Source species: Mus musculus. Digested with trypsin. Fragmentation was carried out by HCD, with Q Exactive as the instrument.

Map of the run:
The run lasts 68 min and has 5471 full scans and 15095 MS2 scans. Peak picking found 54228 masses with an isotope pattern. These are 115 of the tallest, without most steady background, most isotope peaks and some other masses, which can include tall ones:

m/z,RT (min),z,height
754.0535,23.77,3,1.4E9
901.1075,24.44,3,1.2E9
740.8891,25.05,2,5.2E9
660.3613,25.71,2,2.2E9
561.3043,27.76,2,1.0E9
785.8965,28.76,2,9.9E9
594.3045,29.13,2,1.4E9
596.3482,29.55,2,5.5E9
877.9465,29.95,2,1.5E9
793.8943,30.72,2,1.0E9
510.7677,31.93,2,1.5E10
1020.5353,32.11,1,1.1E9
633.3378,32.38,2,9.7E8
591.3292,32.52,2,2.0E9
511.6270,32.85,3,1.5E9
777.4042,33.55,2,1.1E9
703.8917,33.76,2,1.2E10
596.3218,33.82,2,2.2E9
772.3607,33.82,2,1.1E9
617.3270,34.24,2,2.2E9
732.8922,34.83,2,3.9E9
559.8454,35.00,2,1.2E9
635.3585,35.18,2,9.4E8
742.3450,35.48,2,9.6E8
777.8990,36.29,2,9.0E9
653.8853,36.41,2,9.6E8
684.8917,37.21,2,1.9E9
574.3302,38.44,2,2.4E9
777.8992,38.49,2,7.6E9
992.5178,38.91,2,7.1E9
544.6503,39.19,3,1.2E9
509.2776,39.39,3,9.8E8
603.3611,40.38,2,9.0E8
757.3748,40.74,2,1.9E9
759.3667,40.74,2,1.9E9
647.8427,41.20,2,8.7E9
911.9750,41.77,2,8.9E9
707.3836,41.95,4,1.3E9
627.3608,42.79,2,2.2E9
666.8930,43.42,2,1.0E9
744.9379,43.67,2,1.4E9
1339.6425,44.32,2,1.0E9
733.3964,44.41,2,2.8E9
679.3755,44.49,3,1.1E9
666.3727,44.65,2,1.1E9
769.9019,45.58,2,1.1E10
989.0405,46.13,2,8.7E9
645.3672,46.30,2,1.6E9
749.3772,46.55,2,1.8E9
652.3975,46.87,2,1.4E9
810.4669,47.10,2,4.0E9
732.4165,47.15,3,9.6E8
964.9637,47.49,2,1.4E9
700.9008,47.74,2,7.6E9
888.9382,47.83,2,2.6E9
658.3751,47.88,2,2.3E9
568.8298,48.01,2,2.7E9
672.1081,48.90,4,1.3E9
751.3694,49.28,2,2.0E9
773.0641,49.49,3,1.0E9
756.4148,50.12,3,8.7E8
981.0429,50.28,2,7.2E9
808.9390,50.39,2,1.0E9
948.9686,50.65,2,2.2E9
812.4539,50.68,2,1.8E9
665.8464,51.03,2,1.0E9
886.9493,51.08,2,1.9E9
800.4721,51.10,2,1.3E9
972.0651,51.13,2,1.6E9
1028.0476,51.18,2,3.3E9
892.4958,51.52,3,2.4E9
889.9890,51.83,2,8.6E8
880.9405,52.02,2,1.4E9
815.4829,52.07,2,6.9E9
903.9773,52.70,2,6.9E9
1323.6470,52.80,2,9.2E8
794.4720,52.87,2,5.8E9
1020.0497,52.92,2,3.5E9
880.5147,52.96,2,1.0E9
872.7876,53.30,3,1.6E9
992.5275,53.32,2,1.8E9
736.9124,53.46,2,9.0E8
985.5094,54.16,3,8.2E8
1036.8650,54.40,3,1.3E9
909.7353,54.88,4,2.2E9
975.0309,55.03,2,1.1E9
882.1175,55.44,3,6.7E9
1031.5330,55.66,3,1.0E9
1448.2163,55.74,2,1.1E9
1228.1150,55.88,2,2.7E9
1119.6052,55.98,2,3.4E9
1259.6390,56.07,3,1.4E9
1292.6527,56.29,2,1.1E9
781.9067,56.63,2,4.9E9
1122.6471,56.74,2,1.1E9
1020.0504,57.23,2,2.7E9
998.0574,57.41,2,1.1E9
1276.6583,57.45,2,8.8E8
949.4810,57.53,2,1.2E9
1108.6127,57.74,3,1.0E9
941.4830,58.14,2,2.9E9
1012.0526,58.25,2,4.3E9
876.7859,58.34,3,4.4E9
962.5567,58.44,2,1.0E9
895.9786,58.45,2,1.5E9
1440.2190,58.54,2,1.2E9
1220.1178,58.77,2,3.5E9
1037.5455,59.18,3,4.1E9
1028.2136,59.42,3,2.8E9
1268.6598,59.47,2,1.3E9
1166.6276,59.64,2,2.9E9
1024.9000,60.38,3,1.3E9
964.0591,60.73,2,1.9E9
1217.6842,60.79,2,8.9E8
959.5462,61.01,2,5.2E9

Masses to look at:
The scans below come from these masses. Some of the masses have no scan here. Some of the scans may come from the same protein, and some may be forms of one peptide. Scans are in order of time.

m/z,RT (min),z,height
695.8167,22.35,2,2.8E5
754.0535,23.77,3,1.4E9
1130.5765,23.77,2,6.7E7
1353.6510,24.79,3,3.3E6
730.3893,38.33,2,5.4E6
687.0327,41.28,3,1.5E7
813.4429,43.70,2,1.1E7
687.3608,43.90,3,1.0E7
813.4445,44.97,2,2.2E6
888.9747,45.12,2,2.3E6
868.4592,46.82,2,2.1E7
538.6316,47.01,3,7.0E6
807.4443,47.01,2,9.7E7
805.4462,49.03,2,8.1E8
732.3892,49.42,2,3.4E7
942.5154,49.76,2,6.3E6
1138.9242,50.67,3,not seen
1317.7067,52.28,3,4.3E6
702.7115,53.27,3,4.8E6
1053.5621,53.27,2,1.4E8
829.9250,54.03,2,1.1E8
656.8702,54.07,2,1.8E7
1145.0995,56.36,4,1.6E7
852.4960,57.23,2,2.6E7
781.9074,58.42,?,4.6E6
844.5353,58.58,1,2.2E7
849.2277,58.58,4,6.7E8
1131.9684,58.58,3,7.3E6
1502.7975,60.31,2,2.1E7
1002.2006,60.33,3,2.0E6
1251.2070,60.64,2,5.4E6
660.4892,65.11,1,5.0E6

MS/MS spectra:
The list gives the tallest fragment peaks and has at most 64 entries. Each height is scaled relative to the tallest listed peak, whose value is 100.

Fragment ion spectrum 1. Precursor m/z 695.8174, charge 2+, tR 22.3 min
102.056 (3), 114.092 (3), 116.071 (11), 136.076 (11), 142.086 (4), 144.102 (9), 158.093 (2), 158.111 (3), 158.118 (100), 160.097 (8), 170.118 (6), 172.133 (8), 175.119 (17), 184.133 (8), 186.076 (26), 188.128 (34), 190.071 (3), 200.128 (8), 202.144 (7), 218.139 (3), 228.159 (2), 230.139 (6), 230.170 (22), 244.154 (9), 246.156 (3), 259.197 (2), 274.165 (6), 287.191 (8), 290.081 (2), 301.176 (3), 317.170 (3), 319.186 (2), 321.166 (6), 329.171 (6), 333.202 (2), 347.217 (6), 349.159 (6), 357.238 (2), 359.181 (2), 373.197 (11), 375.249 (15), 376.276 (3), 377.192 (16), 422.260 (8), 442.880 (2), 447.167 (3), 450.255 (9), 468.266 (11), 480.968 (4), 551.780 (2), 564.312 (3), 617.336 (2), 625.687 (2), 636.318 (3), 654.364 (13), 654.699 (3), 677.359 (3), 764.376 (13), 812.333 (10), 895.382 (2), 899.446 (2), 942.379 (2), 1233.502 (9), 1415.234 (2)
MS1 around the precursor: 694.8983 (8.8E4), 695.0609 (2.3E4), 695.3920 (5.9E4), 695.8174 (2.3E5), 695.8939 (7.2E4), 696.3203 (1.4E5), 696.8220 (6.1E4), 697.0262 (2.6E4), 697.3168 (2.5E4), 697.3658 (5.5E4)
Call: (tmt)-GYEGQYC(cam)ER
How sure: 99%
Source protein: Laminin subunit alpha-2 (Lama2, Q60675) (or a close relative)
Fragment assignments: 175.12 (y1 +R); 812.33 (y6); 287.19 (b1 +(tmt)-G); 450.26 (b2 +Y); 636.32 (b4 +EG); 764.38 (b5 +Q); 158.09 (y1-NH3); 447.17 (y3-NH3); 259.20 (a1); 422.26 (a2); 102.06 (imm E); 136.08 (imm Y); 230.17 (whole tag)

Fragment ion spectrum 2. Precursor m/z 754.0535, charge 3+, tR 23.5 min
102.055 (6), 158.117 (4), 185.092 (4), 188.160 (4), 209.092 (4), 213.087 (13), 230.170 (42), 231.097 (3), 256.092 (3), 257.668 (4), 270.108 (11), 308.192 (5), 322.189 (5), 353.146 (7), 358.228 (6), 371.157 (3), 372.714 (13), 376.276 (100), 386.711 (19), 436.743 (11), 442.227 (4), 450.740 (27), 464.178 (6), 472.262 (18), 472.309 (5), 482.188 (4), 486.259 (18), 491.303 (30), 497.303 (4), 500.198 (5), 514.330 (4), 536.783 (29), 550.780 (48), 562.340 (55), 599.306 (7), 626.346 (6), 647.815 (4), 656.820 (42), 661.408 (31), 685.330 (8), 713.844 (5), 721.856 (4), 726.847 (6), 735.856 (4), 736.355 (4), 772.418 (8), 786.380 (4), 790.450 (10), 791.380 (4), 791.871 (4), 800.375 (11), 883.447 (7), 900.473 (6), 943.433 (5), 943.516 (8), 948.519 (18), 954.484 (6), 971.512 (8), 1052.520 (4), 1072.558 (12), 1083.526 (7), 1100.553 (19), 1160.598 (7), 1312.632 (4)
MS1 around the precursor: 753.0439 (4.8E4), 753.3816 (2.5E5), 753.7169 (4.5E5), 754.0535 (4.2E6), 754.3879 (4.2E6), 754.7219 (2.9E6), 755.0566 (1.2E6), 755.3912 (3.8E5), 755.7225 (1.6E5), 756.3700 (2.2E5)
Call: (tmt)-QREEQAEPDGTEVADK(tmt)
How sure: 99%
Source protein: Myosin-4 (Myh4, Q5SX39) (or a close relative)
Fragment assignments: 376.28 (y1 +K(tmt)); 491.30 (y2 +D); 562.34 (y3 +A); 661.41 (y4 +V); 790.45 (y5 +E); 948.52 (y7 +GT); 1160.60 (y9 +PD); 358.23 (b1 +(tmt)-Q); 514.33 (b2 +R); 257.67 (b2++); 322.19 (b3++ +E); 772.42 (b4 +E); 386.71 (b4++); 900.47 (b5 +Q); 450.74 (b5++); 971.51 (b6 +A); 486.26 (b6++); 1100.55 (b7 +E); 550.78 (b7++); 599.31 (b8++ +P); 1312.63 (b9 +D); 656.82 (b9++); 685.33 (b10++ +G); 735.86 (b11++ +T); 800.38 (b12++ +E); 736.36 (y12-NH3++); 497.30 (b2-NH3); 626.35 (b3-NH3); 883.45 (b5-NH3); 442.23 (b5-NH3++); 954.48 (b6-NH3); 1083.53 (b7-NH3); 647.82 (b9-H2O++); 726.85 (b11-H2O++); 943.52 (a6); 1072.56 (a7); 185.09 (internal-PD-CO); 213.09 (internal-PD); 231.10 (internal-TE); 270.11 (internal-PDG); 371.16 (internal-PDGT); 500.20 (internal-PDGTE); 102.06 (imm E); 230.17 (whole tag)

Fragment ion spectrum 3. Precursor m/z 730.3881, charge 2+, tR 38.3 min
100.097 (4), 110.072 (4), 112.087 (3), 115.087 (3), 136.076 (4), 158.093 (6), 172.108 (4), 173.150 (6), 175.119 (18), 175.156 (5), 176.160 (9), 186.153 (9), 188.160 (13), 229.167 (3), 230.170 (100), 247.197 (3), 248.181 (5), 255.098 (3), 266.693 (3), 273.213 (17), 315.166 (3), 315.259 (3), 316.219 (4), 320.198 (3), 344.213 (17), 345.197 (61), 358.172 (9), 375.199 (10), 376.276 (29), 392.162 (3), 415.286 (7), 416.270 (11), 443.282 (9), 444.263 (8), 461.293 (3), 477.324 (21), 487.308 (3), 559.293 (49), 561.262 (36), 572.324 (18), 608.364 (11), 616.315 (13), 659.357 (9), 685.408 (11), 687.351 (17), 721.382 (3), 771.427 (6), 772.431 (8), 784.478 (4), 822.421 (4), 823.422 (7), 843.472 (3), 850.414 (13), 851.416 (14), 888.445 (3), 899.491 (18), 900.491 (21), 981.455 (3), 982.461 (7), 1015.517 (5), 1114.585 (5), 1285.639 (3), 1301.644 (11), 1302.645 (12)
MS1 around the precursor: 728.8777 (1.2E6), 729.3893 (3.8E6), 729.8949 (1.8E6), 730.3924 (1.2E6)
Call: (tmt)-NVELVDGEE(me)GR
How sure: 85%
Source protein: Hexokinase-2 (Hk2, O08528)
Fragment assignments: 175.12 (y1 +R); 375.20 (y3 +E(me)G); 561.26 (y5 +GE); 888.45 (y8 +LVD); 344.21 (b1 +(tmt)-N); 443.28 (b2 +V); 572.32 (b3 +E); 685.41 (b4 +L); 784.48 (b5 +V); 1285.64 (b10); 158.09 (y1-NH3); 358.17 (y3-NH3); 316.22 (a1); 415.29 (a2); 721.38 (precursor-H2O++); 112.09 (imm R-NH3); 230.17 (whole tag)

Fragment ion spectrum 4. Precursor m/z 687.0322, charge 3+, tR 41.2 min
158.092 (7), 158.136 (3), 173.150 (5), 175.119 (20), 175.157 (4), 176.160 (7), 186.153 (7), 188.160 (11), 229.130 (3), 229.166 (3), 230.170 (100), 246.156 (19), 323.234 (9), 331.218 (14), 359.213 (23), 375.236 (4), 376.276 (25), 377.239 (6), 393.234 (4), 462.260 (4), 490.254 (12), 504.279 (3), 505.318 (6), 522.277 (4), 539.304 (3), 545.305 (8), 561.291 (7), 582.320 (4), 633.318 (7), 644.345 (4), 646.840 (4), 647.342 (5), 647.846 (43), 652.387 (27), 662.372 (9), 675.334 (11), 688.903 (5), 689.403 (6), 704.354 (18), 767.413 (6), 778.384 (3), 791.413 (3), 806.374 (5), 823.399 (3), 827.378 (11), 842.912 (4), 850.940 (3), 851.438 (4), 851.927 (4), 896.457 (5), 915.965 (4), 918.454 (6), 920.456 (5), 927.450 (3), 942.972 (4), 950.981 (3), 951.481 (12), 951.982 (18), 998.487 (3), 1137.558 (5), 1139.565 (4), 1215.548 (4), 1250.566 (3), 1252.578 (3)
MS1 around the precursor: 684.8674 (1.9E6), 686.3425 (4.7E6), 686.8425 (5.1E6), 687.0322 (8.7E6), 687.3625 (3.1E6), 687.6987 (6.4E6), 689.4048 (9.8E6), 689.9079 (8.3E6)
Call: (tmt)-EMANMK(tmt)EDFEK(tmt)
How sure: 99%
Source protein: Myosin-4 (Myh4, Q5SX39)
Fragment assignments: 376.28 (y1 +K(tmt)); 505.32 (y2 +E); 652.39 (y3 +F); 767.41 (y4 +D); 896.46 (y5 +E); 850.94 (y10++); 359.21 (b1 +(tmt)-E); 490.25 (b2 +M); 561.29 (b3 +A); 675.33 (b4 +N); 806.37 (b5 +M); 582.32 (b6++ +K(tmt)); 646.84 (b7++ +E); 704.35 (b8++ +D); 331.22 (a1); 462.26 (a2); 647.34 (a4); 778.38 (a5); 230.17 (whole tag); 851.44 (y10++ iso1)

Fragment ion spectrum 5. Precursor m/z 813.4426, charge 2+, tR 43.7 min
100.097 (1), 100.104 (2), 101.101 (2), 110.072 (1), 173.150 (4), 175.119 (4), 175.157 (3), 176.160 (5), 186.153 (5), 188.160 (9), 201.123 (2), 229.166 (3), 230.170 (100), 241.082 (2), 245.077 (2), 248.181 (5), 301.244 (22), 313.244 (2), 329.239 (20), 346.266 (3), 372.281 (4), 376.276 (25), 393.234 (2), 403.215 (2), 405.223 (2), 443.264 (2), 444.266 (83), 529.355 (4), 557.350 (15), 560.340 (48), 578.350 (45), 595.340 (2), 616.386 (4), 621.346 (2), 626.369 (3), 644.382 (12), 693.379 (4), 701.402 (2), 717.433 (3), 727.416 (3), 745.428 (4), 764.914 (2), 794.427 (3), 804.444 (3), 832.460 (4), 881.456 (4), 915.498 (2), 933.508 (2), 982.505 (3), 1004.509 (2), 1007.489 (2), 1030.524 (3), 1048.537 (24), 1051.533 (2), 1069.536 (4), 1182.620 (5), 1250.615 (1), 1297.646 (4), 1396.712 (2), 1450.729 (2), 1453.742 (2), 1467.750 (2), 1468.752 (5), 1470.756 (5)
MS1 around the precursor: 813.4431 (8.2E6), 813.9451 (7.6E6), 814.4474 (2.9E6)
Call: (tmt)-VDLSTSTDW(ox)K(tmt)
How sure: 90%
Source protein: ADP-ribose glycohydrolase MACROD1 (Macrod1, Q922B1)
Fragment assignments: 376.28 (y1 +K(tmt)); 578.35 (y2 +W(ox)); 693.38 (y3 +D); 794.43 (y4 +T); 881.46 (y5 +S); 982.51 (y6 +T); 1069.54 (y7 +S); 1182.62 (y8 +L); 1297.65 (y9 +D); 329.24 (b1 +(tmt)-V); 444.27 (b2 +D); 557.35 (b3 +L); 644.38 (b4 +S); 745.43 (b5 +T); 832.46 (b6 +S); 933.51 (b7 +T); 1048.54 (b8 +D); 1250.62 (b9 +W(ox)); 560.34 (y2-H2O); 1051.53 (y7-H2O); 626.37 (b4-H2O); 727.42 (b5-H2O); 915.50 (b7-H2O); 1030.52 (b8-H2O); 301.24 (a1); 529.36 (a3); 616.39 (a4); 717.43 (a5); 804.44 (precursor-H2O++); 201.12 (internal-LS); 230.17 (whole tag)

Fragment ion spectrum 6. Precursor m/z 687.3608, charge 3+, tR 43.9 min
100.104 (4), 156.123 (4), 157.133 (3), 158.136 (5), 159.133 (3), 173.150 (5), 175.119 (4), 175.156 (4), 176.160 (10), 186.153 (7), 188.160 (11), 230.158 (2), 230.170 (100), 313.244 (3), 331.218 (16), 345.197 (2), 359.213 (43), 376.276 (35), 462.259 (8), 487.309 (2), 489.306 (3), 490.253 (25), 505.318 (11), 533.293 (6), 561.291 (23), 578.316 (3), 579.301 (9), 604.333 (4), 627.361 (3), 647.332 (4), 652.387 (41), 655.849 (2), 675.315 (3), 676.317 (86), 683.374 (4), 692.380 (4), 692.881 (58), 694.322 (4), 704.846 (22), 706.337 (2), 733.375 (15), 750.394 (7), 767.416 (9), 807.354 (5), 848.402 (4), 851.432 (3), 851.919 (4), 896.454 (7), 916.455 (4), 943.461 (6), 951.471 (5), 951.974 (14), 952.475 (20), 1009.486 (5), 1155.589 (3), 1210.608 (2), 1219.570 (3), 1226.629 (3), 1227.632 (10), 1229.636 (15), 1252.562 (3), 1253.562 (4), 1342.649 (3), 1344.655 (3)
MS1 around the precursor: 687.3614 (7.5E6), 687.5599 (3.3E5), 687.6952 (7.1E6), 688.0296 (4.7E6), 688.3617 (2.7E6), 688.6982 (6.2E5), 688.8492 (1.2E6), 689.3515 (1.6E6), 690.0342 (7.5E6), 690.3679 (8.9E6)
Against scan 4, this peptide measures about 0.99 Da heavier. Recurring here: that scan's b1, b2, b3, y1, y2, y3, y4 and y5. Moved by the same mass, divided by the ion's charge: that scan's b4 to 676.32, b5 to 807.35, b7++ to 647.33, b8++ to 704.85, y10++ to 851.43.
Call: (tmt)-EMAN(deam)MK(tmt)EDFEK(tmt)
How sure: 99%
Source protein: Myosin-4 (Myh4, Q5SX39)
Fragment assignments: 376.28 (y1 +K(tmt)); 505.32 (y2 +E); 652.39 (y3 +F); 767.42 (y4 +D); 896.45 (y5 +E); 627.36 (y6++ +K(tmt)); 692.88 (y7++ +M); 750.39 (y8++ +N(deam)); 851.43 (y10++ +MA); 359.21 (b1 +(tmt)-E); 490.25 (b2 +M); 561.29 (b3 +A); 676.32 (b4 +N(deam)); 807.35 (b5 +M); 647.33 (b7++ +K(tmt)E); 704.85 (b8++ +D); 487.31 (y2-H2O); 331.22 (a1); 462.26 (a2); 533.29 (a3); 489.31 (internal-MK(tmt)); 604.33 (internal-N(deam)MK(tmt)); 733.38 (internal-N(deam)MK(tmt)E); 230.17 (whole tag)

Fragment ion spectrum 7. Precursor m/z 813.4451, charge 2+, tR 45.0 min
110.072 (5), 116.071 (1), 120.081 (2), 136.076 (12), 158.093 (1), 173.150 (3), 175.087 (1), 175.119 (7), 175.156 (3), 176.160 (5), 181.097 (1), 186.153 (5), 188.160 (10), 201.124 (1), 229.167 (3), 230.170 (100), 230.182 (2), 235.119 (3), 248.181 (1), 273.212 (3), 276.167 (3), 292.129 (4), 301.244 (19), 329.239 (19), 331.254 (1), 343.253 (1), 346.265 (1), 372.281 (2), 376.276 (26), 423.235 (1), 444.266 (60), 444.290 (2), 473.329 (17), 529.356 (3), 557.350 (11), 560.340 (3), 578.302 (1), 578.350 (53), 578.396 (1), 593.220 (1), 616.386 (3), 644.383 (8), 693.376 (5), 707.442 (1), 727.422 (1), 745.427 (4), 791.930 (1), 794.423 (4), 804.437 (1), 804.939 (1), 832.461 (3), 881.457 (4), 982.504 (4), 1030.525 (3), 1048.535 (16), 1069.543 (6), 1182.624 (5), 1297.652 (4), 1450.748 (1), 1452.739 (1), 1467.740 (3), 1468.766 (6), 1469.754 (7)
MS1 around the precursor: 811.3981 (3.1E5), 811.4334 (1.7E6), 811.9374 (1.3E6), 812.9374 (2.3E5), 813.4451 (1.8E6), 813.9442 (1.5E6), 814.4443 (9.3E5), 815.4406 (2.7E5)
Same precursor as scan 5. Recurring here: that scan's y2, y3, y4, y5, y6, y7, y8 and y9.
Call: (tmt)-VDLSTSTDW(ox)K(tmt)
How sure: 90%
Source protein: ADP-ribose glycohydrolase MACROD1 (Macrod1, Q922B1)
Fragment assignments: 376.28 (y1 +K(tmt)); 578.35 (y2 +W(ox)); 693.38 (y3 +D); 794.42 (y4 +T); 881.46 (y5 +S); 982.50 (y6 +T); 1069.54 (y7 +S); 1182.62 (y8 +L); 1297.65 (y9 +D); 329.24 (b1 +(tmt)-V); 444.27 (b2 +D); 557.35 (b3 +L); 644.38 (b4 +S); 745.43 (b5 +T); 832.46 (b6 +S); 1048.54 (b8 +TD); 560.34 (y2-H2O); 727.42 (b5-H2O); 1030.53 (b8-H2O); 301.24 (a1); 529.36 (a3); 616.39 (a4); 804.44 (precursor-H2O++); 201.12 (internal-LS); 230.17 (whole tag); 804.94 (precursor-H2O++ iso1)

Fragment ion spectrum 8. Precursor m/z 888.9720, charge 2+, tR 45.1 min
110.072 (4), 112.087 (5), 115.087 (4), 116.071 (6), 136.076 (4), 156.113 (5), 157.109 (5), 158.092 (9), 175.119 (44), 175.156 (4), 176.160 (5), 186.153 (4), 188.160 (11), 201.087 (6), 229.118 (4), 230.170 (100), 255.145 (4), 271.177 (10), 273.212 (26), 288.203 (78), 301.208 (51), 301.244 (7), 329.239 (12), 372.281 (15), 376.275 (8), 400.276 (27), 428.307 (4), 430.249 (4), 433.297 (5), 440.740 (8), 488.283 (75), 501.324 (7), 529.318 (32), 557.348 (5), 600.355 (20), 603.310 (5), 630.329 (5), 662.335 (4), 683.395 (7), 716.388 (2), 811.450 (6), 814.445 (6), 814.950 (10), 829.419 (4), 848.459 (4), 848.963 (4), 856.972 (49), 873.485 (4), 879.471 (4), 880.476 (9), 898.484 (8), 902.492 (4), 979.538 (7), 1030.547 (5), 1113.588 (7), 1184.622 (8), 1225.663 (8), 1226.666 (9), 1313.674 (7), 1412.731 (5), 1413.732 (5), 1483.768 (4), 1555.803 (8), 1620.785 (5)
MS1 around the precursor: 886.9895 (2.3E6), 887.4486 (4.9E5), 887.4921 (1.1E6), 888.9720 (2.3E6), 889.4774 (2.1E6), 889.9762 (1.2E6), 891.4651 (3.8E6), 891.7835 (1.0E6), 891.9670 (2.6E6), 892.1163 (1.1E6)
Call: (tmt)-AVEAM(ox)QSVLDAEIR
How sure: 99%
Source protein: a variant or close relative of Myosin-4 (Myh4, Q5SX39)
Fragment assignments: 175.12 (y1 +R); 288.20 (y2 +I); 488.28 (y4 +AE); 603.31 (y5 +D); 716.39 (y6 +L); 902.49 (y8 +SV); 1030.55 (y9 +Q); 301.21 (b1 +(tmt)-A); 400.28 (b2 +V); 529.32 (b3 +E); 600.36 (b4 +A); 157.11 (y1-H2O); 158.09 (y1-NH3); 271.18 (y2-NH3); 1113.59 (y10-CH4SO); 1184.62 (y11-CH4SO); 1313.67 (y12-CH4SO); 1412.73 (y13-CH4SO); 683.40 (b5-CH4SO); 811.45 (b6-CH4SO); 898.48 (b7-CH4SO); 1225.66 (b10-CH4SO); 273.21 (a1); 372.28 (a2); 501.32 (a3); 856.97 (precursor-CH4SO++); 201.09 (internal-EA); 229.12 (internal-VE); 112.09 (imm R-NH3); 230.17 (whole tag); 1226.67 (b10-CH4SO iso1); 1413.73 (y13-CH4SO iso1)

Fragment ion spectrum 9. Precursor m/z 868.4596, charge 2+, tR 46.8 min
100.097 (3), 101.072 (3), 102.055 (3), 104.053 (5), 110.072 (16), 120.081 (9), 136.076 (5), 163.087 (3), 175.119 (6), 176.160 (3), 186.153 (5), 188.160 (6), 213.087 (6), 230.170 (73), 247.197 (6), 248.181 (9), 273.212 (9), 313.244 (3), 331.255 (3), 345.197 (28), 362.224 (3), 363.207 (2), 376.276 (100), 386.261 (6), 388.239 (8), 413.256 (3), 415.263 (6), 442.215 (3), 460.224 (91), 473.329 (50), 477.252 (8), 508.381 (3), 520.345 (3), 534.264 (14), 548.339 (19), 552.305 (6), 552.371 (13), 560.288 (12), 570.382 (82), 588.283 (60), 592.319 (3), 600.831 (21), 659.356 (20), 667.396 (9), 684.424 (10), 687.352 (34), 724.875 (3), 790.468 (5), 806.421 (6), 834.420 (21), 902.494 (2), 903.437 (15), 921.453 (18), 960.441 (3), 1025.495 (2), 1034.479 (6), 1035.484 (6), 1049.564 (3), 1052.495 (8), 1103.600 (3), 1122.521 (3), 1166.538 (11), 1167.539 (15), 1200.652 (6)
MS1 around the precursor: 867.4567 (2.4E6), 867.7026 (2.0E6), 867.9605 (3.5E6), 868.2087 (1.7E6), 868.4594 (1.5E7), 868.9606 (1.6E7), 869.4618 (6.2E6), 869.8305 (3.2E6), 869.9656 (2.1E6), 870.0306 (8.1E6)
Call: (tmt)-DDQVFSMNPPK(tmt)
How sure: 99%
Source protein: Myosin-4 (Myh4, Q5SX39)
Fragment assignments: 376.28 (y1 +K(tmt)); 473.33 (y2 +P); 570.38 (y3 +P); 684.42 (y4 +N); 902.49 (y6 +SM); 1049.56 (y7 +F); 345.20 (b1 +(tmt)-D); 460.22 (b2 +D); 588.28 (b3 +Q); 687.35 (b4 +V); 834.42 (b5 +F); 921.45 (b6 +S); 1052.50 (b7 +M); 1166.54 (b8 +N); 552.37 (y3-H2O); 667.40 (y4-NH3); 442.22 (b2-H2O); 903.44 (b6-H2O); 1034.48 (b7-H2O); 560.29 (a3); 659.36 (a4); 806.42 (a5); 101.07 (imm Q); 104.05 (imm M); 120.08 (imm F); 230.17 (whole tag); 1035.48 (b7-H2O iso1); 1167.54 (b8 iso1)

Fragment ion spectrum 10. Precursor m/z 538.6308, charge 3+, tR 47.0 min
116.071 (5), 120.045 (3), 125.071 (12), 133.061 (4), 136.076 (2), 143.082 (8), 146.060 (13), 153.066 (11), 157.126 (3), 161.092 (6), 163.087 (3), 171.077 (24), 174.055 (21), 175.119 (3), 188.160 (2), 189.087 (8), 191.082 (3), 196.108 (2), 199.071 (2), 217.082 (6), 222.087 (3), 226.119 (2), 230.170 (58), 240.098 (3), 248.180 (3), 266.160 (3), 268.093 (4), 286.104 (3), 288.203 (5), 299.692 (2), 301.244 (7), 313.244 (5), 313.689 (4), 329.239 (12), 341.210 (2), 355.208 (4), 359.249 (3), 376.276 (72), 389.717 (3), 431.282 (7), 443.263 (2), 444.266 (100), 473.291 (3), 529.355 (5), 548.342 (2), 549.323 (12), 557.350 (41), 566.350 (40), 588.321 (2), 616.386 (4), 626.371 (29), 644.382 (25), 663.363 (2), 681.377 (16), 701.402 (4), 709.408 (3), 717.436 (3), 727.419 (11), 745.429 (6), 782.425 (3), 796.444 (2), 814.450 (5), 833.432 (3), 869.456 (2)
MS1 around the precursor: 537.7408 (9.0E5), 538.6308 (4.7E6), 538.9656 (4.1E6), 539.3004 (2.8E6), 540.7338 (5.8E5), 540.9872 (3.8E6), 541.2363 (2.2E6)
Compared with scan 5, this peptide measures about 12.00 Da lighter. Recurring here: that scan's b1, b2, b3, b4, b5 and y1. Shifted by that mass: that scan's y2 to 566.35, y3 to 681.38, y4 to 782.43, y5 to 869.46.
Call: (tmt)-VDLSTSTDW(kyn)K(tmt)
How sure: 90%
Source protein: ADP-ribose glycohydrolase MACROD1 (Macrod1, Q922B1)
Fragment assignments: 376.28 (y1 +K(tmt)); 566.35 (y2 +W(kyn)); 681.38 (y3 +D); 782.43 (y4 +T); 869.46 (y5 +S); 329.24 (b1 +(tmt)-V); 444.27 (b2 +D); 557.35 (b3 +L); 644.38 (b4 +S); 745.43 (b5 +T); 359.25 (y1-NH3); 548.34 (y2-H2O); 549.32 (y2-NH3); 663.36 (y3-H2O); 626.37 (b4-H2O); 727.42 (b5-H2O); 814.45 (b6-H2O); 301.24 (a1); 529.36 (a3); 616.39 (a4); 717.44 (a5); 161.09 (internal-ST-CO); 171.08 (internal-ST-H2O); 189.09 (internal-ST); 199.07 (internal-TD-H2O); 217.08 (internal-TD); 230.17 (whole tag)

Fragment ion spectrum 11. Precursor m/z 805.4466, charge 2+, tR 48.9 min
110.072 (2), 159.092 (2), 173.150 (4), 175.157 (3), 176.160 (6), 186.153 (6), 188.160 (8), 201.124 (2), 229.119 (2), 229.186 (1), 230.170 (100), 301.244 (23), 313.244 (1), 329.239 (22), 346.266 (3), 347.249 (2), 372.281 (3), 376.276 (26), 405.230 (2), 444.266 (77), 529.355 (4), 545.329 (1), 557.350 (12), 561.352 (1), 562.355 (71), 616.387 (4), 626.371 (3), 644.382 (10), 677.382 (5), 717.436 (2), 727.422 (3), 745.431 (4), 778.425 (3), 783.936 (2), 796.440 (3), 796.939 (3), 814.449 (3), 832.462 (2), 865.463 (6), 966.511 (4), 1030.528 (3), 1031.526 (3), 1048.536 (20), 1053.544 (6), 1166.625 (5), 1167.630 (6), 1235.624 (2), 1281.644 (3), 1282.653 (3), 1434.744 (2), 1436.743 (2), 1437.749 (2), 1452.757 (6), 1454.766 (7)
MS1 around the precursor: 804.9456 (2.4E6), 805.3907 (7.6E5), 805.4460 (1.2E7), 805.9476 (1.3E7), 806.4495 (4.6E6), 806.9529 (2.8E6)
Compared with scan 10, the neutral mass is about 3.99 Da lighter. The peaks in common include scan 10's b1, b2, b3, b4, b5 and y1. Moved by the same mass: scan 10's y2 to 562.36, y3 to 677.38, y4 to 778.43, y5 to 865.46.
Call: (tmt)-VDLSTSTDWK(tmt)
How sure: 99%
Source protein: ADP-ribose glycohydrolase MACROD1 (Macrod1, Q922B1)
Fragment assignments: 376.28 (y1 +K(tmt)); 562.36 (y2 +W); 677.38 (y3 +D); 778.43 (y4 +T); 865.46 (y5 +S); 966.51 (y6 +T); 1053.54 (y7 +S); 1166.63 (y8 +L); 1281.64 (y9 +D); 329.24 (b1 +(tmt)-V); 444.27 (b2 +D); 557.35 (b3 +L); 644.38 (b4 +S); 745.43 (b5 +T); 832.46 (b6 +S); 1048.54 (b8 +TD); 545.33 (y2-NH3); 626.37 (b4-H2O); 727.42 (b5-H2O); 814.45 (b6-H2O); 1030.53 (b8-H2O); 301.24 (a1); 529.36 (a3); 616.39 (a4); 717.44 (a5); 796.44 (precursor-H2O++); 796.94 (precursor-NH3++); 201.12 (internal-LS); 229.12 (internal-DL); 159.09 (imm W); 230.17 (whole tag); 1031.53 (b8-H2O iso1); 1167.63 (y8 iso1); 1282.65 (y9 iso1)

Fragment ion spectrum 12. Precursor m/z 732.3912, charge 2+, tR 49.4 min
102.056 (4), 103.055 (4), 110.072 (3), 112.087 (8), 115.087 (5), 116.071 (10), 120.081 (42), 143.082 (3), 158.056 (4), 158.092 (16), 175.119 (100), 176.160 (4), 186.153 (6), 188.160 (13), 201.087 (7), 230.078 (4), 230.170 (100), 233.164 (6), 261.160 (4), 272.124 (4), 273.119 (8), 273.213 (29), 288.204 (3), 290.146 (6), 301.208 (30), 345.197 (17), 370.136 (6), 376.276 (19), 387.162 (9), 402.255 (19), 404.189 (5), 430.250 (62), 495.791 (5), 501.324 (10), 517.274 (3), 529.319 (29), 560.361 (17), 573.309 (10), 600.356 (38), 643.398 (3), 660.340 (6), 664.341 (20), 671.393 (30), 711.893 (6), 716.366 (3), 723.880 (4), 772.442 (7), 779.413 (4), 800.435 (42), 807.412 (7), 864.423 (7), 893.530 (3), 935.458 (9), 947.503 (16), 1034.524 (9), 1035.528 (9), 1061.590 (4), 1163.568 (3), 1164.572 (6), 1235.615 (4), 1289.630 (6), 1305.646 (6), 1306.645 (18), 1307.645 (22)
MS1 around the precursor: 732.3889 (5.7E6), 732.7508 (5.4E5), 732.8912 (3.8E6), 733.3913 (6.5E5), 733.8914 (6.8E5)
Call: (tmt)-AEVAAEFLNDR
How sure: 99%
Source protein: NEDD8-activating enzyme E1 catalytic subunit (Uba3, Q8C878)
Fragment assignments: 175.12 (y1 +R); 290.15 (y2 +D); 404.19 (y3 +N); 517.27 (y4 +L); 664.34 (y5 +F); 864.42 (y7 +AE); 935.46 (y8 +A); 1034.52 (y9 +V); 1163.57 (y10 +E); 301.21 (b1 +(tmt)-A); 430.25 (b2 +E); 529.32 (b3 +V); 600.36 (b4 +A); 671.39 (b5 +A); 800.44 (b6 +E); 947.50 (b7 +F); 158.09 (y1-NH3); 273.12 (y2-NH3); 387.16 (y3-NH3); 273.21 (a1); 402.26 (a2); 501.32 (a3); 643.40 (a5); 772.44 (a6); 723.88 (precursor-NH3++); 115.09 (internal-AA-CO); 143.08 (internal-AA); 201.09 (internal-AE); 230.08 (internal-ND); 233.16 (internal-FL-CO); 261.16 (internal-FL); 272.12 (internal-AAE); 102.06 (imm E); 112.09 (imm R-NH3); 120.08 (imm F); 230.17 (whole tag); 1035.53 (y9 iso1)

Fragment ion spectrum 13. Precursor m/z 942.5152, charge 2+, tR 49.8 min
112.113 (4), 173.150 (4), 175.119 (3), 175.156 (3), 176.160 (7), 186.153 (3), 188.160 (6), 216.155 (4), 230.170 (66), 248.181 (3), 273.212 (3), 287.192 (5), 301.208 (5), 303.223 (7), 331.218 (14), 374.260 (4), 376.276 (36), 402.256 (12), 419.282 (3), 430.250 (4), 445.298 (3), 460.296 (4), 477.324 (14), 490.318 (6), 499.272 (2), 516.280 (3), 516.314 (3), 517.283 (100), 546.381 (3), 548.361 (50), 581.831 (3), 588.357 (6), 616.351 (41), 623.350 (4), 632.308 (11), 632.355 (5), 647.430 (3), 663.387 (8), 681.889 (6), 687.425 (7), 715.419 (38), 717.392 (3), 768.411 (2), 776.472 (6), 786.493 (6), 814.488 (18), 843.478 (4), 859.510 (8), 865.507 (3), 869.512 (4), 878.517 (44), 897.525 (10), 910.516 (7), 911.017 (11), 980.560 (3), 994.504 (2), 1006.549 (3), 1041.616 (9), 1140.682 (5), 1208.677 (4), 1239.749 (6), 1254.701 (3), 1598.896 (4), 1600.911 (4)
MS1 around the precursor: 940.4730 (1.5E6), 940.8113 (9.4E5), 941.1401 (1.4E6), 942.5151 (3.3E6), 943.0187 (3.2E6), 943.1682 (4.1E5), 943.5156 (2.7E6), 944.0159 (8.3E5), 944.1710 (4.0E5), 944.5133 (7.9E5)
Call: (tmt)-TADVVVM(ox)M(ox)LDATK(tmt)
How sure: 99%
Source protein: Developmentally-regulated GTP-binding protein 2 (Drg2, Q9QXB9)
Fragment assignments: 376.28 (y1 +K(tmt)); 477.32 (y2 +T); 548.36 (y3 +A); 663.39 (y4 +D); 776.47 (y5 +L); 331.22 (b1 +(tmt)-T); 402.26 (b2 +A); 517.28 (b3 +D); 616.35 (b4 +V); 715.42 (b5 +V); 814.49 (b6 +V); 460.30 (y2-NH3); 859.51 (y6-CH4SO); 1006.55 (y7-CH4SO); 768.41 (y12-H2O++); 499.27 (b3-H2O); 897.53 (b7-CH4SO); 303.22 (a1); 374.26 (a2); 588.36 (a4); 687.43 (a5); 786.49 (a6); 910.52 (precursor-CH4SO++); 230.17 (whole tag); 911.02 (precursor-CH4SO++ iso1)

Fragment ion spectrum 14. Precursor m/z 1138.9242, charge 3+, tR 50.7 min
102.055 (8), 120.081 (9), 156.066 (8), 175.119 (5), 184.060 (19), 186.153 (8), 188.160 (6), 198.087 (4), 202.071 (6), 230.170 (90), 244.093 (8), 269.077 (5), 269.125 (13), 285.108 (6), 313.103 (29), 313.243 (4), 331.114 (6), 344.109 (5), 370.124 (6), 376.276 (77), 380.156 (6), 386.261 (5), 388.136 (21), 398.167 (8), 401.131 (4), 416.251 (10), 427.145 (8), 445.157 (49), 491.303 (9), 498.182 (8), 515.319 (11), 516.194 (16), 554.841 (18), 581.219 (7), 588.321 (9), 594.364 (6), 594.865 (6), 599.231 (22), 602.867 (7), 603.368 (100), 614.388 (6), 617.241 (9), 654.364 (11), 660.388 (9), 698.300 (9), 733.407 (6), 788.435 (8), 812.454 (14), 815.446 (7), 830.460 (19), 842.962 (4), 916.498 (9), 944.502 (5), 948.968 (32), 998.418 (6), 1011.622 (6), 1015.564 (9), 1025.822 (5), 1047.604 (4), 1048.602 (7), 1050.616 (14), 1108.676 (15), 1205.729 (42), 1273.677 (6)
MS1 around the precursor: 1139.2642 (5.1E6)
Call: (tmt)-TEGGATVTVK(succ)DDQVFSMNPPK(tmt)YDK(tmt)
How sure: 40%
Source protein: Myosin-4 (Myh4, Q5SX39), if the peptide is right
Fragment assignments: 376.28 (y1 +K(tmt)); 491.30 (y2 +D); 654.36 (y3 +Y); 1011.62 (y4 +K(tmt)); 1108.68 (y5 +P); 554.84 (y5++); 1205.73 (y6 +P); 603.37 (y6++); 660.39 (y7++ +N); 842.96 (y10++ +FSM); 1273.68 (b10); 594.36 (y6-H2O++); 244.09 (internal-EGG); 733.41 (internal-PK(tmt)YD); 830.46 (internal-PPK(tmt)YD); 102.06 (imm E); 120.08 (imm F); 230.17 (whole tag); 594.87 (y6-H2O++ iso1)

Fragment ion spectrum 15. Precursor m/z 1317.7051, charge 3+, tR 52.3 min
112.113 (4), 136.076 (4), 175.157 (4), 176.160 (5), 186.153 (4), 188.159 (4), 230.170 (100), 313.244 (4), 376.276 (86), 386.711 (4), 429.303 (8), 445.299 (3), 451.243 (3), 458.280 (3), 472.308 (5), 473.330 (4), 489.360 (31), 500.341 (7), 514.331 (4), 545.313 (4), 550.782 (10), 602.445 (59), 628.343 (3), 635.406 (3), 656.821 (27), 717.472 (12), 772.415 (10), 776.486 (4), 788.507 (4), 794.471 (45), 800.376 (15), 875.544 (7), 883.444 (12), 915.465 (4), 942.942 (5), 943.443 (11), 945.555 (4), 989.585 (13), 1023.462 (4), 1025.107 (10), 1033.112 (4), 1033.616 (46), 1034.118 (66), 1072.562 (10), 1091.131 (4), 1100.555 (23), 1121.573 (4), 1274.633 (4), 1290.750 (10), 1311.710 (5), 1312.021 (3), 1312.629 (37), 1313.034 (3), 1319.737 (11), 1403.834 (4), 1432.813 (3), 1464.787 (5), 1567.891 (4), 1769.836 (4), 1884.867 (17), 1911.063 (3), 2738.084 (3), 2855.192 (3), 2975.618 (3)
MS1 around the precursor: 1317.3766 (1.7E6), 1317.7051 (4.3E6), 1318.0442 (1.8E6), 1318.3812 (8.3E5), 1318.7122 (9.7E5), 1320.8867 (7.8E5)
Call: (tmt)-QREEQAEPDGTEVADK(tmt)AAYLTSLNSADLLK(tmt) via the M+1 peak
How sure: 99%
Source protein: Myosin-4 (Myh4, Q5SX39)
Fragment assignments: 376.28 (y1 +K(tmt)); 489.36 (y2 +L); 602.45 (y3 +L); 717.47 (y4 +D); 788.51 (y5 +A); 875.54 (y6 +S); 989.59 (y7 +N); 1290.75 (y10 +TSL); 1403.83 (y11 +L); 1033.62 (y15++); 1091.13 (y16++ +D); 1319.74 (y21++); 514.33 (b2 +(tmt)-QR); 772.42 (b4 +EE); 386.71 (b4++); 1100.56 (b7 +QAE); 550.78 (b7++); 1312.63 (b9 +PD); 656.82 (b9++); 800.38 (b12++ +GTE); 1769.84 (b14 +VA); 1884.87 (b15 +D); 942.94 (b15++); 1121.57 (b16++ +K(tmt)); 1025.11 (y15-NH3++); 883.44 (b5-NH3); 1072.56 (a7); 429.30 (internal-K(tmt)A); 500.34 (internal-K(tmt)AA); 136.08 (imm Y); 230.17 (whole tag); 943.44 (b15++ iso1); 1034.12 (y15++ iso1)

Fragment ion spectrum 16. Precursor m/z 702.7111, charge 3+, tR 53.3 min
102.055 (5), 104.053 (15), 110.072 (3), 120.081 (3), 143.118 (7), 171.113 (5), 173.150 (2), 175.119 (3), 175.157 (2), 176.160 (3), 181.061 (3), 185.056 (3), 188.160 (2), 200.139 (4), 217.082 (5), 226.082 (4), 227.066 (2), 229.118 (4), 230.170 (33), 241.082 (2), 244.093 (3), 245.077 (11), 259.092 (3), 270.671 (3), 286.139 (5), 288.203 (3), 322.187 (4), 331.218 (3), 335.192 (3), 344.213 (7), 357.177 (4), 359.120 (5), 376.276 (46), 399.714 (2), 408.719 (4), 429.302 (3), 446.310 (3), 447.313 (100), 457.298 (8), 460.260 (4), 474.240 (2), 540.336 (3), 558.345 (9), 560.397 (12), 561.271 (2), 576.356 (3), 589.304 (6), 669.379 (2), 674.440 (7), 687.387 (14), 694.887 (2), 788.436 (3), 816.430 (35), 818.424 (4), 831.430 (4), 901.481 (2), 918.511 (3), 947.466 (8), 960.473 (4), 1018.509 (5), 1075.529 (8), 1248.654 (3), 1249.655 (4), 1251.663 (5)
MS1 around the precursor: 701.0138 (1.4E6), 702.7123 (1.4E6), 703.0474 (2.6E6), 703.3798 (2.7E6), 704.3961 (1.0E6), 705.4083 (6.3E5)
Call: (tmt)-NLTEEMAGLDENIAK(tmt)
How sure: 99%
Source protein: Myosin-4 (Myh4, Q5SX39) (or a close relative)
Fragment assignments: 376.28 (y1 +K(tmt)); 447.31 (y2 +A); 560.40 (y3 +I); 674.44 (y4 +N); 918.51 (y6 +DE); 344.21 (b1 +(tmt)-N); 457.30 (b2 +L); 558.35 (b3 +T); 687.39 (b4 +E); 816.43 (b5 +E); 947.47 (b6 +M); 1018.51 (b7 +A); 1075.53 (b8 +G); 901.48 (y6-NH3); 540.34 (b3-H2O); 669.38 (b4-H2O); 429.30 (a2); 788.44 (a5); 143.12 (internal-GL-CO); 171.11 (internal-GL); 217.08 (internal-DE-CO); 226.08 (internal-EN-H2O); 227.07 (internal-DE-H2O); 229.12 (internal-LD); 241.08 (internal-EE-H2O); 244.09 (internal-EN); 245.08 (internal-DE); 259.09 (internal-EE); 286.14 (internal-GLD); 357.18 (internal-ENI); 359.12 (internal-DEN); 102.06 (imm E); 104.05 (imm M); 230.17 (whole tag)

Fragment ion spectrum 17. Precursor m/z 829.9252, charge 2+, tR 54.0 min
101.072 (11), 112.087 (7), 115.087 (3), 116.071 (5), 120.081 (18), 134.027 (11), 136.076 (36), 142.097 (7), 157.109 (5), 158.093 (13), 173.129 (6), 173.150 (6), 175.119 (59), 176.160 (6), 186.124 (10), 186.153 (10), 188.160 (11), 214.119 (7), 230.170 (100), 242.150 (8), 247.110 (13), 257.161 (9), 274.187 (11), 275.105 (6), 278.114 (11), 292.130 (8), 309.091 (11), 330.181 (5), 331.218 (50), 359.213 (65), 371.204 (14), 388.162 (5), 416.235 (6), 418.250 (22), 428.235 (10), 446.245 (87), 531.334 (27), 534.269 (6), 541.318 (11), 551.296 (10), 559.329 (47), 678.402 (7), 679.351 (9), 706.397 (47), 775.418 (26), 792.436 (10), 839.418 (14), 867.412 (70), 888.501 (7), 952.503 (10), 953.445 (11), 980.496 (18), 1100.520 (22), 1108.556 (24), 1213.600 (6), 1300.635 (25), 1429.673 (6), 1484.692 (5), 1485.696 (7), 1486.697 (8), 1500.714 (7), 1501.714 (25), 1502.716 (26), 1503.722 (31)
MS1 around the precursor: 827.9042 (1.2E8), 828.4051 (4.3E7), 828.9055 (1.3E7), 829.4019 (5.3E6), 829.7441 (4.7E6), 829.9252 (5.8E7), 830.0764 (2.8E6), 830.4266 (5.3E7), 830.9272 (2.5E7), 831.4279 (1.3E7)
Call: unidentified

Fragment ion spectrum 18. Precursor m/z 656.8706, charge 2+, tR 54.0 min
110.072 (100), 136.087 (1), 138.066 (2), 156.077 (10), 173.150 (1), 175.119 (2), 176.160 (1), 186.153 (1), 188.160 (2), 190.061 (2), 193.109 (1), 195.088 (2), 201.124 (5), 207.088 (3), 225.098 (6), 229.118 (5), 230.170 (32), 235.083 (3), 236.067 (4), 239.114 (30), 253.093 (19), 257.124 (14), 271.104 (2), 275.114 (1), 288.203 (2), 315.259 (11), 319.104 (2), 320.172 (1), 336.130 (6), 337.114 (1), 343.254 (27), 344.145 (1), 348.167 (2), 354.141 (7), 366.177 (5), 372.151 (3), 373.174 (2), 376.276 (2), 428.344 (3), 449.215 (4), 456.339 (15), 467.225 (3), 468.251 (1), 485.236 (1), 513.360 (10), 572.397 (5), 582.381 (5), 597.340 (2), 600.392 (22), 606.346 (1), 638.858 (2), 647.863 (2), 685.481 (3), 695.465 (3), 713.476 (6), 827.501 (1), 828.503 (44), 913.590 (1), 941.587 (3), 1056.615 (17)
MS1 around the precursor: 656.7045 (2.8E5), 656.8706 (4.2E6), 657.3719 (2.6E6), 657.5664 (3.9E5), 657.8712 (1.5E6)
Call: (tmt)-LLGSIDIDHT
How sure: 50%
Other contenders: (tmt)-LLGSLDIDHT 50%
Source protein: Myosin-4 (Myh4, Q5SX39) (or a close relative)
Fragment assignments for the leading candidate: 257.12 (y2 +HT); 372.15 (y3 +D); 485.24 (y4 +I); 343.25 (b1 +(tmt)-L); 456.34 (b2 +L); 513.36 (b3 +G); 600.39 (b4 +S); 713.48 (b5 +I); 828.50 (b6 +D); 941.59 (b7 +I); 1056.62 (b8 +D); 597.34 (b9++ +H); 239.11 (y2-H2O); 354.14 (y3-H2O); 467.23 (y4-H2O); 582.38 (b4-H2O); 695.47 (b5-H2O); 315.26 (a1); 428.34 (a2); 572.40 (a4); 685.48 (a5); 913.59 (a7); 647.86 (precursor-H2O++); 201.12 (internal-SI); 225.10 (internal-DH-CO); 229.12 (internal-ID); 253.09 (internal-DH); 344.15 (internal-DID); 366.18 (internal-IDH); 373.17 (internal-GSID); 110.07 (imm H); 230.17 (whole tag)

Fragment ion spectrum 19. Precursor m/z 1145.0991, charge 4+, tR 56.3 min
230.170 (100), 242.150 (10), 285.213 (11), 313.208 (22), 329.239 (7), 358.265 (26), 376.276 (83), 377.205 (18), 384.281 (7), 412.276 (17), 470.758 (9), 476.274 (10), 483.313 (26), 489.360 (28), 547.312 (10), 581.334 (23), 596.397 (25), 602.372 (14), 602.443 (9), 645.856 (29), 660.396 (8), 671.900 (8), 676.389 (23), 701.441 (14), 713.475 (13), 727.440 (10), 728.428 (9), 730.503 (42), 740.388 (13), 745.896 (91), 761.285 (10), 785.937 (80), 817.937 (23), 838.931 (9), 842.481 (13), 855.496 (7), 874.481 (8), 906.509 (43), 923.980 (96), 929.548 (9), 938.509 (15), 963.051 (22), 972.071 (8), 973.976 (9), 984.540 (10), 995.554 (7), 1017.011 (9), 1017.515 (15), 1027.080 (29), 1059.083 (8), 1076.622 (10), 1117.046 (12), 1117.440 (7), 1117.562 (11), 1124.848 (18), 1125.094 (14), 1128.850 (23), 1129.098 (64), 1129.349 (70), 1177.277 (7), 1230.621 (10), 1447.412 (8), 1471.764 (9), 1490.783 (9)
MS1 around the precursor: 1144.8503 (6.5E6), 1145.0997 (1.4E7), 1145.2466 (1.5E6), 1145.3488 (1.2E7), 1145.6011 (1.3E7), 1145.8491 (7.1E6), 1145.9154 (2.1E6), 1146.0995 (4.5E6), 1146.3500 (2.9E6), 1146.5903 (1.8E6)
Call: (tmt)-M(ox)VALMQEK(tmt)NDLQLQVQAEADGLADAEERC(cam)DQLIK(tmt) via the M+1 peak
How sure: 99%
Source protein: Myosin-4 (Myh4, Q5SX39)
Fragment assignments: 376.28 (y1 +K(tmt)); 489.36 (y2 +I); 602.44 (y3 +L); 730.50 (y4 +Q); 581.33 (y7++ +RC(cam)D); 645.86 (y8++ +E); 1490.78 (y10 +AE); 745.90 (y10++); 838.93 (y12++ +AD); 923.98 (y14++ +GL); 1017.01 (y16++ +AD); 1117.05 (y18++ +AE); 1230.62 (y20++ +VQ); 1471.76 (y24++); 377.21 (b1 +(tmt)-M(ox)); 476.27 (b2 +V); 547.31 (b3 +A); 660.40 (b4 +L); 817.94 (b10++); 874.48 (b11++ +L); 938.51 (b12++ +Q); 1059.08 (b14++ +LQ); 358.27 (y1-H2O); 713.48 (y4-NH3); 412.28 (b2-CH4SO); 483.31 (b3-CH4SO); 596.40 (b4-CH4SO); 727.44 (b5-CH4SO); 855.50 (b6-CH4SO); 984.54 (b7-CH4SO); 1128.85 (precursor-CH4SO++++); 242.15 (internal-LQ); 230.17 (whole tag); 1017.52 (y16++ iso1); 1129.10 (precursor-CH4SO++++ iso1); 1129.35 (precursor-CH4SO++++ iso2)

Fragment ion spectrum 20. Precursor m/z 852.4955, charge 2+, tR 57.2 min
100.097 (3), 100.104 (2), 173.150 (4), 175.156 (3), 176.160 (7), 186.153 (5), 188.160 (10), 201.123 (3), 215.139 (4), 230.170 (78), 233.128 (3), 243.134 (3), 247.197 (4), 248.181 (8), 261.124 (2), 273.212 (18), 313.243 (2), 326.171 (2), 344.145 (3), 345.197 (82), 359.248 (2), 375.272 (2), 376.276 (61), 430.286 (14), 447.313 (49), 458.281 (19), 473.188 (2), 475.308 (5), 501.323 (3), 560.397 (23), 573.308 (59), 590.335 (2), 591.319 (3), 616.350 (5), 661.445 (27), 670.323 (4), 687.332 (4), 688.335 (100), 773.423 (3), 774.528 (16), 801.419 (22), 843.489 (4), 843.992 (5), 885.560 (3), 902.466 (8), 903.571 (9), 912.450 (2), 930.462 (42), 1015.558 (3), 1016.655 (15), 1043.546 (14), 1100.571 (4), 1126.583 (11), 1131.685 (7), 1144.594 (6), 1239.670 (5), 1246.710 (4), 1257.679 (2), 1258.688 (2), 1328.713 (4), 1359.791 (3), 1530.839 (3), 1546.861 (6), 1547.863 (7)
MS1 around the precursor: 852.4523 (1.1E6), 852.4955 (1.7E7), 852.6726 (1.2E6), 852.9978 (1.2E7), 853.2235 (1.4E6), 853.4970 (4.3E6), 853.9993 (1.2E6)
Call: (tmt)-DIDDLELTLAK(tmt)
How sure: 99%
Source protein: Myosin-4 (Myh4, Q5SX39) (or a close relative)
Fragment assignments: 376.28 (y1 +K(tmt)); 447.31 (y2 +A); 560.40 (y3 +L); 661.45 (y4 +T); 774.53 (y5 +L); 903.57 (y6 +E); 1016.66 (y7 +L); 1131.69 (y8 +D); 1246.71 (y9 +D); 1359.79 (y10 +I); 345.20 (b1 +(tmt)-D); 458.28 (b2 +I); 573.31 (b3 +D); 688.34 (b4 +D); 801.42 (b5 +L); 930.46 (b6 +E); 1043.55 (b7 +L); 1144.59 (b8 +T); 1257.68 (b9 +L); 1328.71 (b10 +A); 359.25 (y1-NH3); 885.56 (y6-H2O); 670.32 (b4-H2O); 912.45 (b6-H2O); 1126.58 (b8-H2O); 1239.67 (b9-H2O); 430.29 (a2); 773.42 (a5); 902.47 (a6); 1015.56 (a7); 843.49 (precursor-H2O++); 215.14 (internal-LT); 243.13 (internal-LE); 344.15 (internal-IDD); 473.19 (internal-DDLE); 230.17 (whole tag); 843.99 (precursor-H2O++ iso1); 1258.69 (b9 iso1)

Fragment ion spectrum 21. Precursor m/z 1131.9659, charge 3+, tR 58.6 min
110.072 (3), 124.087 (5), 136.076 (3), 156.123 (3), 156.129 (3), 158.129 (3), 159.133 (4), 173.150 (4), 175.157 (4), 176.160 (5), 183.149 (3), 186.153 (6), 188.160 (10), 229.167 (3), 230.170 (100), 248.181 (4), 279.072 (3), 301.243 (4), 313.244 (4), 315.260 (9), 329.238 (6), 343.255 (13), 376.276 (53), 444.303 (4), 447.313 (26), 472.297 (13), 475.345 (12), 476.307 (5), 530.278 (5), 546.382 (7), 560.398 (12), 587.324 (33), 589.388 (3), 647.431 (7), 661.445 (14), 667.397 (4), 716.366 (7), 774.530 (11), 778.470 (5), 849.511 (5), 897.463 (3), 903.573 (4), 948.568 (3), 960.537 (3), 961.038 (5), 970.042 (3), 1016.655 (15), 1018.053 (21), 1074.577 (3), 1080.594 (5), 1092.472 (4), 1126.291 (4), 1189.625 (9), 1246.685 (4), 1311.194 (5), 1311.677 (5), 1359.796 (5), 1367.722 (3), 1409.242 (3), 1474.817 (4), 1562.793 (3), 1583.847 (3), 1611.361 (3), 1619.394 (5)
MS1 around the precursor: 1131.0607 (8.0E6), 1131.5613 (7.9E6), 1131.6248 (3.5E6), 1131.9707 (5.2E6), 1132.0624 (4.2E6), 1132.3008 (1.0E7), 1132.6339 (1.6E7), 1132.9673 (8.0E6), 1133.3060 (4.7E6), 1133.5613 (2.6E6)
Against scan 20, this peptide measures about 1689.90 Da heavier. Shared peaks include that scan's y1, y2, y3, y4, y5, y6, y7 and y10.
Call: (tmt)-LEDEC(cam)SELK(tmt)K(tmt)DIDDLELTLAK(tmt)
How sure: 99%
Source protein: Myosin-4 (Myh4, Q5SX39) (or a close relative)
Fragment assignments: 376.28 (y1 +K(tmt)); 447.31 (y2 +A); 560.40 (y3 +L); 661.45 (y4 +T); 774.53 (y5 +L); 903.57 (y6 +E); 1016.66 (y7 +L); 1359.80 (y10 +IDD); 1474.82 (y11 +D); 343.26 (b1 +(tmt)-L); 472.30 (b2 +E); 587.32 (b3 +D); 716.37 (b4 +E); 1092.47 (b7 +C(cam)SE); 960.54 (b10++ +LK(tmt)K(tmt)); 1018.05 (b11++ +D); 1189.63 (b14++ +IDD); 1409.24 (b18-NH3++); 315.26 (a1); 444.30 (a2); 1126.29 (precursor-NH3+++); 230.17 (whole tag); 961.04 (b10++ iso1)

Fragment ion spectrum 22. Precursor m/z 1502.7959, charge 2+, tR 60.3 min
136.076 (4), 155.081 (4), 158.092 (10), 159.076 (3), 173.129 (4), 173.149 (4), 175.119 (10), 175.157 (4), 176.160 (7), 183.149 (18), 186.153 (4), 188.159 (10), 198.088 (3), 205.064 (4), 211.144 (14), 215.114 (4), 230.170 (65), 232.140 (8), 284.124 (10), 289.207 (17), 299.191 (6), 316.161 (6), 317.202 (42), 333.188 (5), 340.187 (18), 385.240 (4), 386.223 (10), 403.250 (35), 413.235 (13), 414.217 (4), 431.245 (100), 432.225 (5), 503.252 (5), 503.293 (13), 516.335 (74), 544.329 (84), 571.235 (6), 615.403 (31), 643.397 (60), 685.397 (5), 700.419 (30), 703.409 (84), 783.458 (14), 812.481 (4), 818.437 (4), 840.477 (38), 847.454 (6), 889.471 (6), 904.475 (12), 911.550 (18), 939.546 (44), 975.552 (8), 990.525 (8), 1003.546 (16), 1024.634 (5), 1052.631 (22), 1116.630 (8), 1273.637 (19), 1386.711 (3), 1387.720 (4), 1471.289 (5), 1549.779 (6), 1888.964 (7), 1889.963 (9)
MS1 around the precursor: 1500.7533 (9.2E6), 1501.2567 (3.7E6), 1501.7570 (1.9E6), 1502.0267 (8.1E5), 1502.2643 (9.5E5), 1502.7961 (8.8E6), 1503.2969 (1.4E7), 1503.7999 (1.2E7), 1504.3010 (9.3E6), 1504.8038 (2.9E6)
Call: (tmt)-SNLVGM(ox)GVIPLEYLPGETADSLGLTGR
How sure: 99%
Source protein: Cytoplasmic aconitate hydratase (Aco1, P28271)
Fragment assignments: 175.12 (y1 +R); 232.14 (y2 +G); 333.19 (y3 +T); 503.29 (y5 +GL); 703.41 (y7 +SL); 818.44 (y8 +D); 889.47 (y9 +A); 990.53 (y10 +T); 1273.64 (y13 +PGE); 1386.71 (y14 +L); 1549.78 (y15 +Y); 1888.96 (y18 +PLE); 317.20 (b1 +(tmt)-S); 431.25 (b2 +N); 544.33 (b3 +L); 643.40 (b4 +V); 700.42 (b5 +G); 847.45 (b6 +M(ox)); 904.48 (b7 +G); 1003.55 (b8 +V); 1116.63 (b9 +I); 158.09 (y1-NH3); 215.11 (y2-NH3); 316.16 (y3-NH3); 685.40 (y7-H2O); 413.24 (b2-H2O); 414.22 (b2-NH3); 783.46 (b6-CH4SO); 840.48 (b7-CH4SO); 939.55 (b8-CH4SO); 1052.63 (b9-CH4SO); 289.21 (a1); 403.25 (a2); 516.34 (a3); 615.40 (a4); 975.55 (a8); 155.08 (internal-PG); 159.08 (internal-TG); 183.15 (internal-IP-CO); 205.06 (internal-GM(ox)); 211.14 (internal-IP); 284.12 (internal-PGE); 340.19 (internal-PLE); 503.25 (internal-PLEY); 571.24 (internal-PGETAD); 136.08 (imm Y); 230.17 (whole tag); 1387.72 (y14 iso1); 1889.96 (y18 iso1)

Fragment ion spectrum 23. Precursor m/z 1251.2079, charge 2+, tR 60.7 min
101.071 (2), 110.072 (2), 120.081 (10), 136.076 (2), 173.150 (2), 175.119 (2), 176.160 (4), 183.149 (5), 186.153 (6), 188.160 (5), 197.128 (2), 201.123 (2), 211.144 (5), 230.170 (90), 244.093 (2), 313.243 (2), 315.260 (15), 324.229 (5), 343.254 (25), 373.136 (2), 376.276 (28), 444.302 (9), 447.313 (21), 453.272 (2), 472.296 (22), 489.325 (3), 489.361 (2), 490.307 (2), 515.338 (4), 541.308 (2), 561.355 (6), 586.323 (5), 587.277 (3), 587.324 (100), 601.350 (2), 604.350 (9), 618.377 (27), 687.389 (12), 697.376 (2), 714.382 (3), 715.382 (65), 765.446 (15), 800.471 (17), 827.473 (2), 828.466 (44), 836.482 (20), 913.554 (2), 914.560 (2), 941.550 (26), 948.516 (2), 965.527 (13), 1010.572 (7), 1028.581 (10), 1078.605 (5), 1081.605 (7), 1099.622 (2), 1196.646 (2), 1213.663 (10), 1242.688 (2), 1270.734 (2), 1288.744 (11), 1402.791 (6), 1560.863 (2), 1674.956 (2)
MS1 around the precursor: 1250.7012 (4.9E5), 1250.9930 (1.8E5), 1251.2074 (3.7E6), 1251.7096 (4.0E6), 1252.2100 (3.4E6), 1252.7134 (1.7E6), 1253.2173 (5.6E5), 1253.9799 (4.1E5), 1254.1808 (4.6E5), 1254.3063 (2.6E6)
Call: (tmt)-LEDQIISANPLLEAFGNAK(tmt)
How sure: 99%
Source protein: Myosin-4 (Myh4, Q5SX39) (or a close relative)
Fragment assignments: 376.28 (y1 +K(tmt)); 447.31 (y2 +A); 561.36 (y3 +N); 618.38 (y4 +G); 765.45 (y5 +F); 836.48 (y6 +A); 965.53 (y7 +E); 1078.61 (y8 +L); 1288.74 (y10 +PL); 1402.79 (y11 +N); 1560.86 (y13 +SA); 343.25 (b1 +(tmt)-L); 472.30 (b2 +E); 587.32 (b3 +D); 715.38 (b4 +Q); 828.47 (b5 +I); 941.55 (b6 +I); 1028.58 (b7 +S); 1099.62 (b8 +A); 1213.66 (b9 +N); 601.35 (y4-NH3); 1270.73 (y10-H2O); 697.38 (b4-H2O); 1010.57 (b7-H2O); 1081.61 (b8-H2O); 1196.65 (b9-NH3); 315.26 (a1); 444.30 (a2); 687.39 (a4); 800.47 (a5); 913.55 (a6); 1242.69 (precursor-NH3++); 183.15 (internal-PL-CO); 201.12 (internal-IS); 211.14 (internal-PL); 244.09 (internal-DQ); 324.23 (internal-PLL); 373.14 (internal-EDQ); 453.27 (internal-PLLE); 101.07 (imm Q); 120.08 (imm F); 230.17 (whole tag); 914.56 (a6 iso1)

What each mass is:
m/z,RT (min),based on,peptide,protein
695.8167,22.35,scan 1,(tmt)-GYEGQYC(cam)ER,Lama2 (or a close relative)
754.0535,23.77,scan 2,(tmt)-QREEQAEPDGTEVADK(tmt),Myh4 (or a close relative)
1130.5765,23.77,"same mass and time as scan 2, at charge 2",(tmt)-QREEQAEPDGTEVADK(tmt),Myh4 (or a close relative)
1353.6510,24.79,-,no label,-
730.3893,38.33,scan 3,(tmt)-NVELVDGEE(me)GR,Hk2
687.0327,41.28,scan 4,(tmt)-EMANMK(tmt)EDFEK(tmt),Myh4
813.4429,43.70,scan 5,(tmt)-VDLSTSTDW(ox)K(tmt),Macrod1
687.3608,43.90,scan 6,(tmt)-EMAN(deam)MK(tmt)EDFEK(tmt),Myh4
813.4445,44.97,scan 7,(tmt)-VDLSTSTDW(ox)K(tmt),Macrod1
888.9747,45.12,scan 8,(tmt)-AVEAM(ox)QSVLDAEIR,a variant or close relative of Myh4
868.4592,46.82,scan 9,(tmt)-DDQVFSMNPPK(tmt),Myh4
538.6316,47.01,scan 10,(tmt)-VDLSTSTDW(kyn)K(tmt),Macrod1
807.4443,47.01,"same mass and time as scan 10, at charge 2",(tmt)-VDLSTSTDW(kyn)K(tmt),Macrod1
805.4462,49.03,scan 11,(tmt)-VDLSTSTDWK(tmt),Macrod1
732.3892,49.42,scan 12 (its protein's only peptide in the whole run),(tmt)-AEVAAEFLNDR,Uba3 (rests on one peptide)
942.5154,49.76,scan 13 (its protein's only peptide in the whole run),(tmt)-TADVVVM(ox)M(ox)LDATK(tmt),Drg2 (rests on one peptide)
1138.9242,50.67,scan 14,(tmt)-TEGGATVTVK(succ)DDQVFSMNPPK(tmt)YDK(tmt) (only a guess),"Myh4, if the peptide is right"
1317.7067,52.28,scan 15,(tmt)-QREEQAEPDGTEVADK(tmt)AAYLTSLNSADLLK(tmt) via the M+1 peak,Myh4
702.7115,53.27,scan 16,(tmt)-NLTEEMAGLDENIAK(tmt),Myh4 (or a close relative)
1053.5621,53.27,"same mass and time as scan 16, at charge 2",(tmt)-NLTEEMAGLDENIAK(tmt),Myh4 (or a close relative)
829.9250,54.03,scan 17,no label,-
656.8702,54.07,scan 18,(tmt)-LLGSIDIDHT (I or L uncertain),Myh4 (or a close relative)
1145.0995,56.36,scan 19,(tmt)-M(ox)VALMQEK(tmt)NDLQLQVQAEADGLADAEERC(cam)DQLIK(tmt) via the M+1 peak,Myh4
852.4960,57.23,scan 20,(tmt)-DIDDLELTLAK(tmt),Myh4 (or a close relative)
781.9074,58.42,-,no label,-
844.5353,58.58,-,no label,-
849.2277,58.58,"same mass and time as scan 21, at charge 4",(tmt)-LEDEC(cam)SELK(tmt)K(tmt)DIDDLELTLAK(tmt),Myh4 (or a close relative)
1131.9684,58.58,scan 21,(tmt)-LEDEC(cam)SELK(tmt)K(tmt)DIDDLELTLAK(tmt),Myh4 (or a close relative)
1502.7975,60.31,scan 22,(tmt)-SNLVGM(ox)GVIPLEYLPGETADSLGLTGR,Aco1
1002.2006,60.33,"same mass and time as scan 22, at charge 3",(tmt)-SNLVGM(ox)GVIPLEYLPGETADSLGLTGR,Aco1
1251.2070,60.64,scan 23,(tmt)-LEDQIISANPLLEAFGNAK(tmt),Myh4 (or a close relative)
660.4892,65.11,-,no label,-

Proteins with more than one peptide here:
- Scans 2, 4, 6, 8, 9, 15, 16, 18, 19, 20, 21 and 23: 11 peptides of Myosin-4 (Myh4, Q5SX39) or of its close relatives. Scan 14 may belong here too.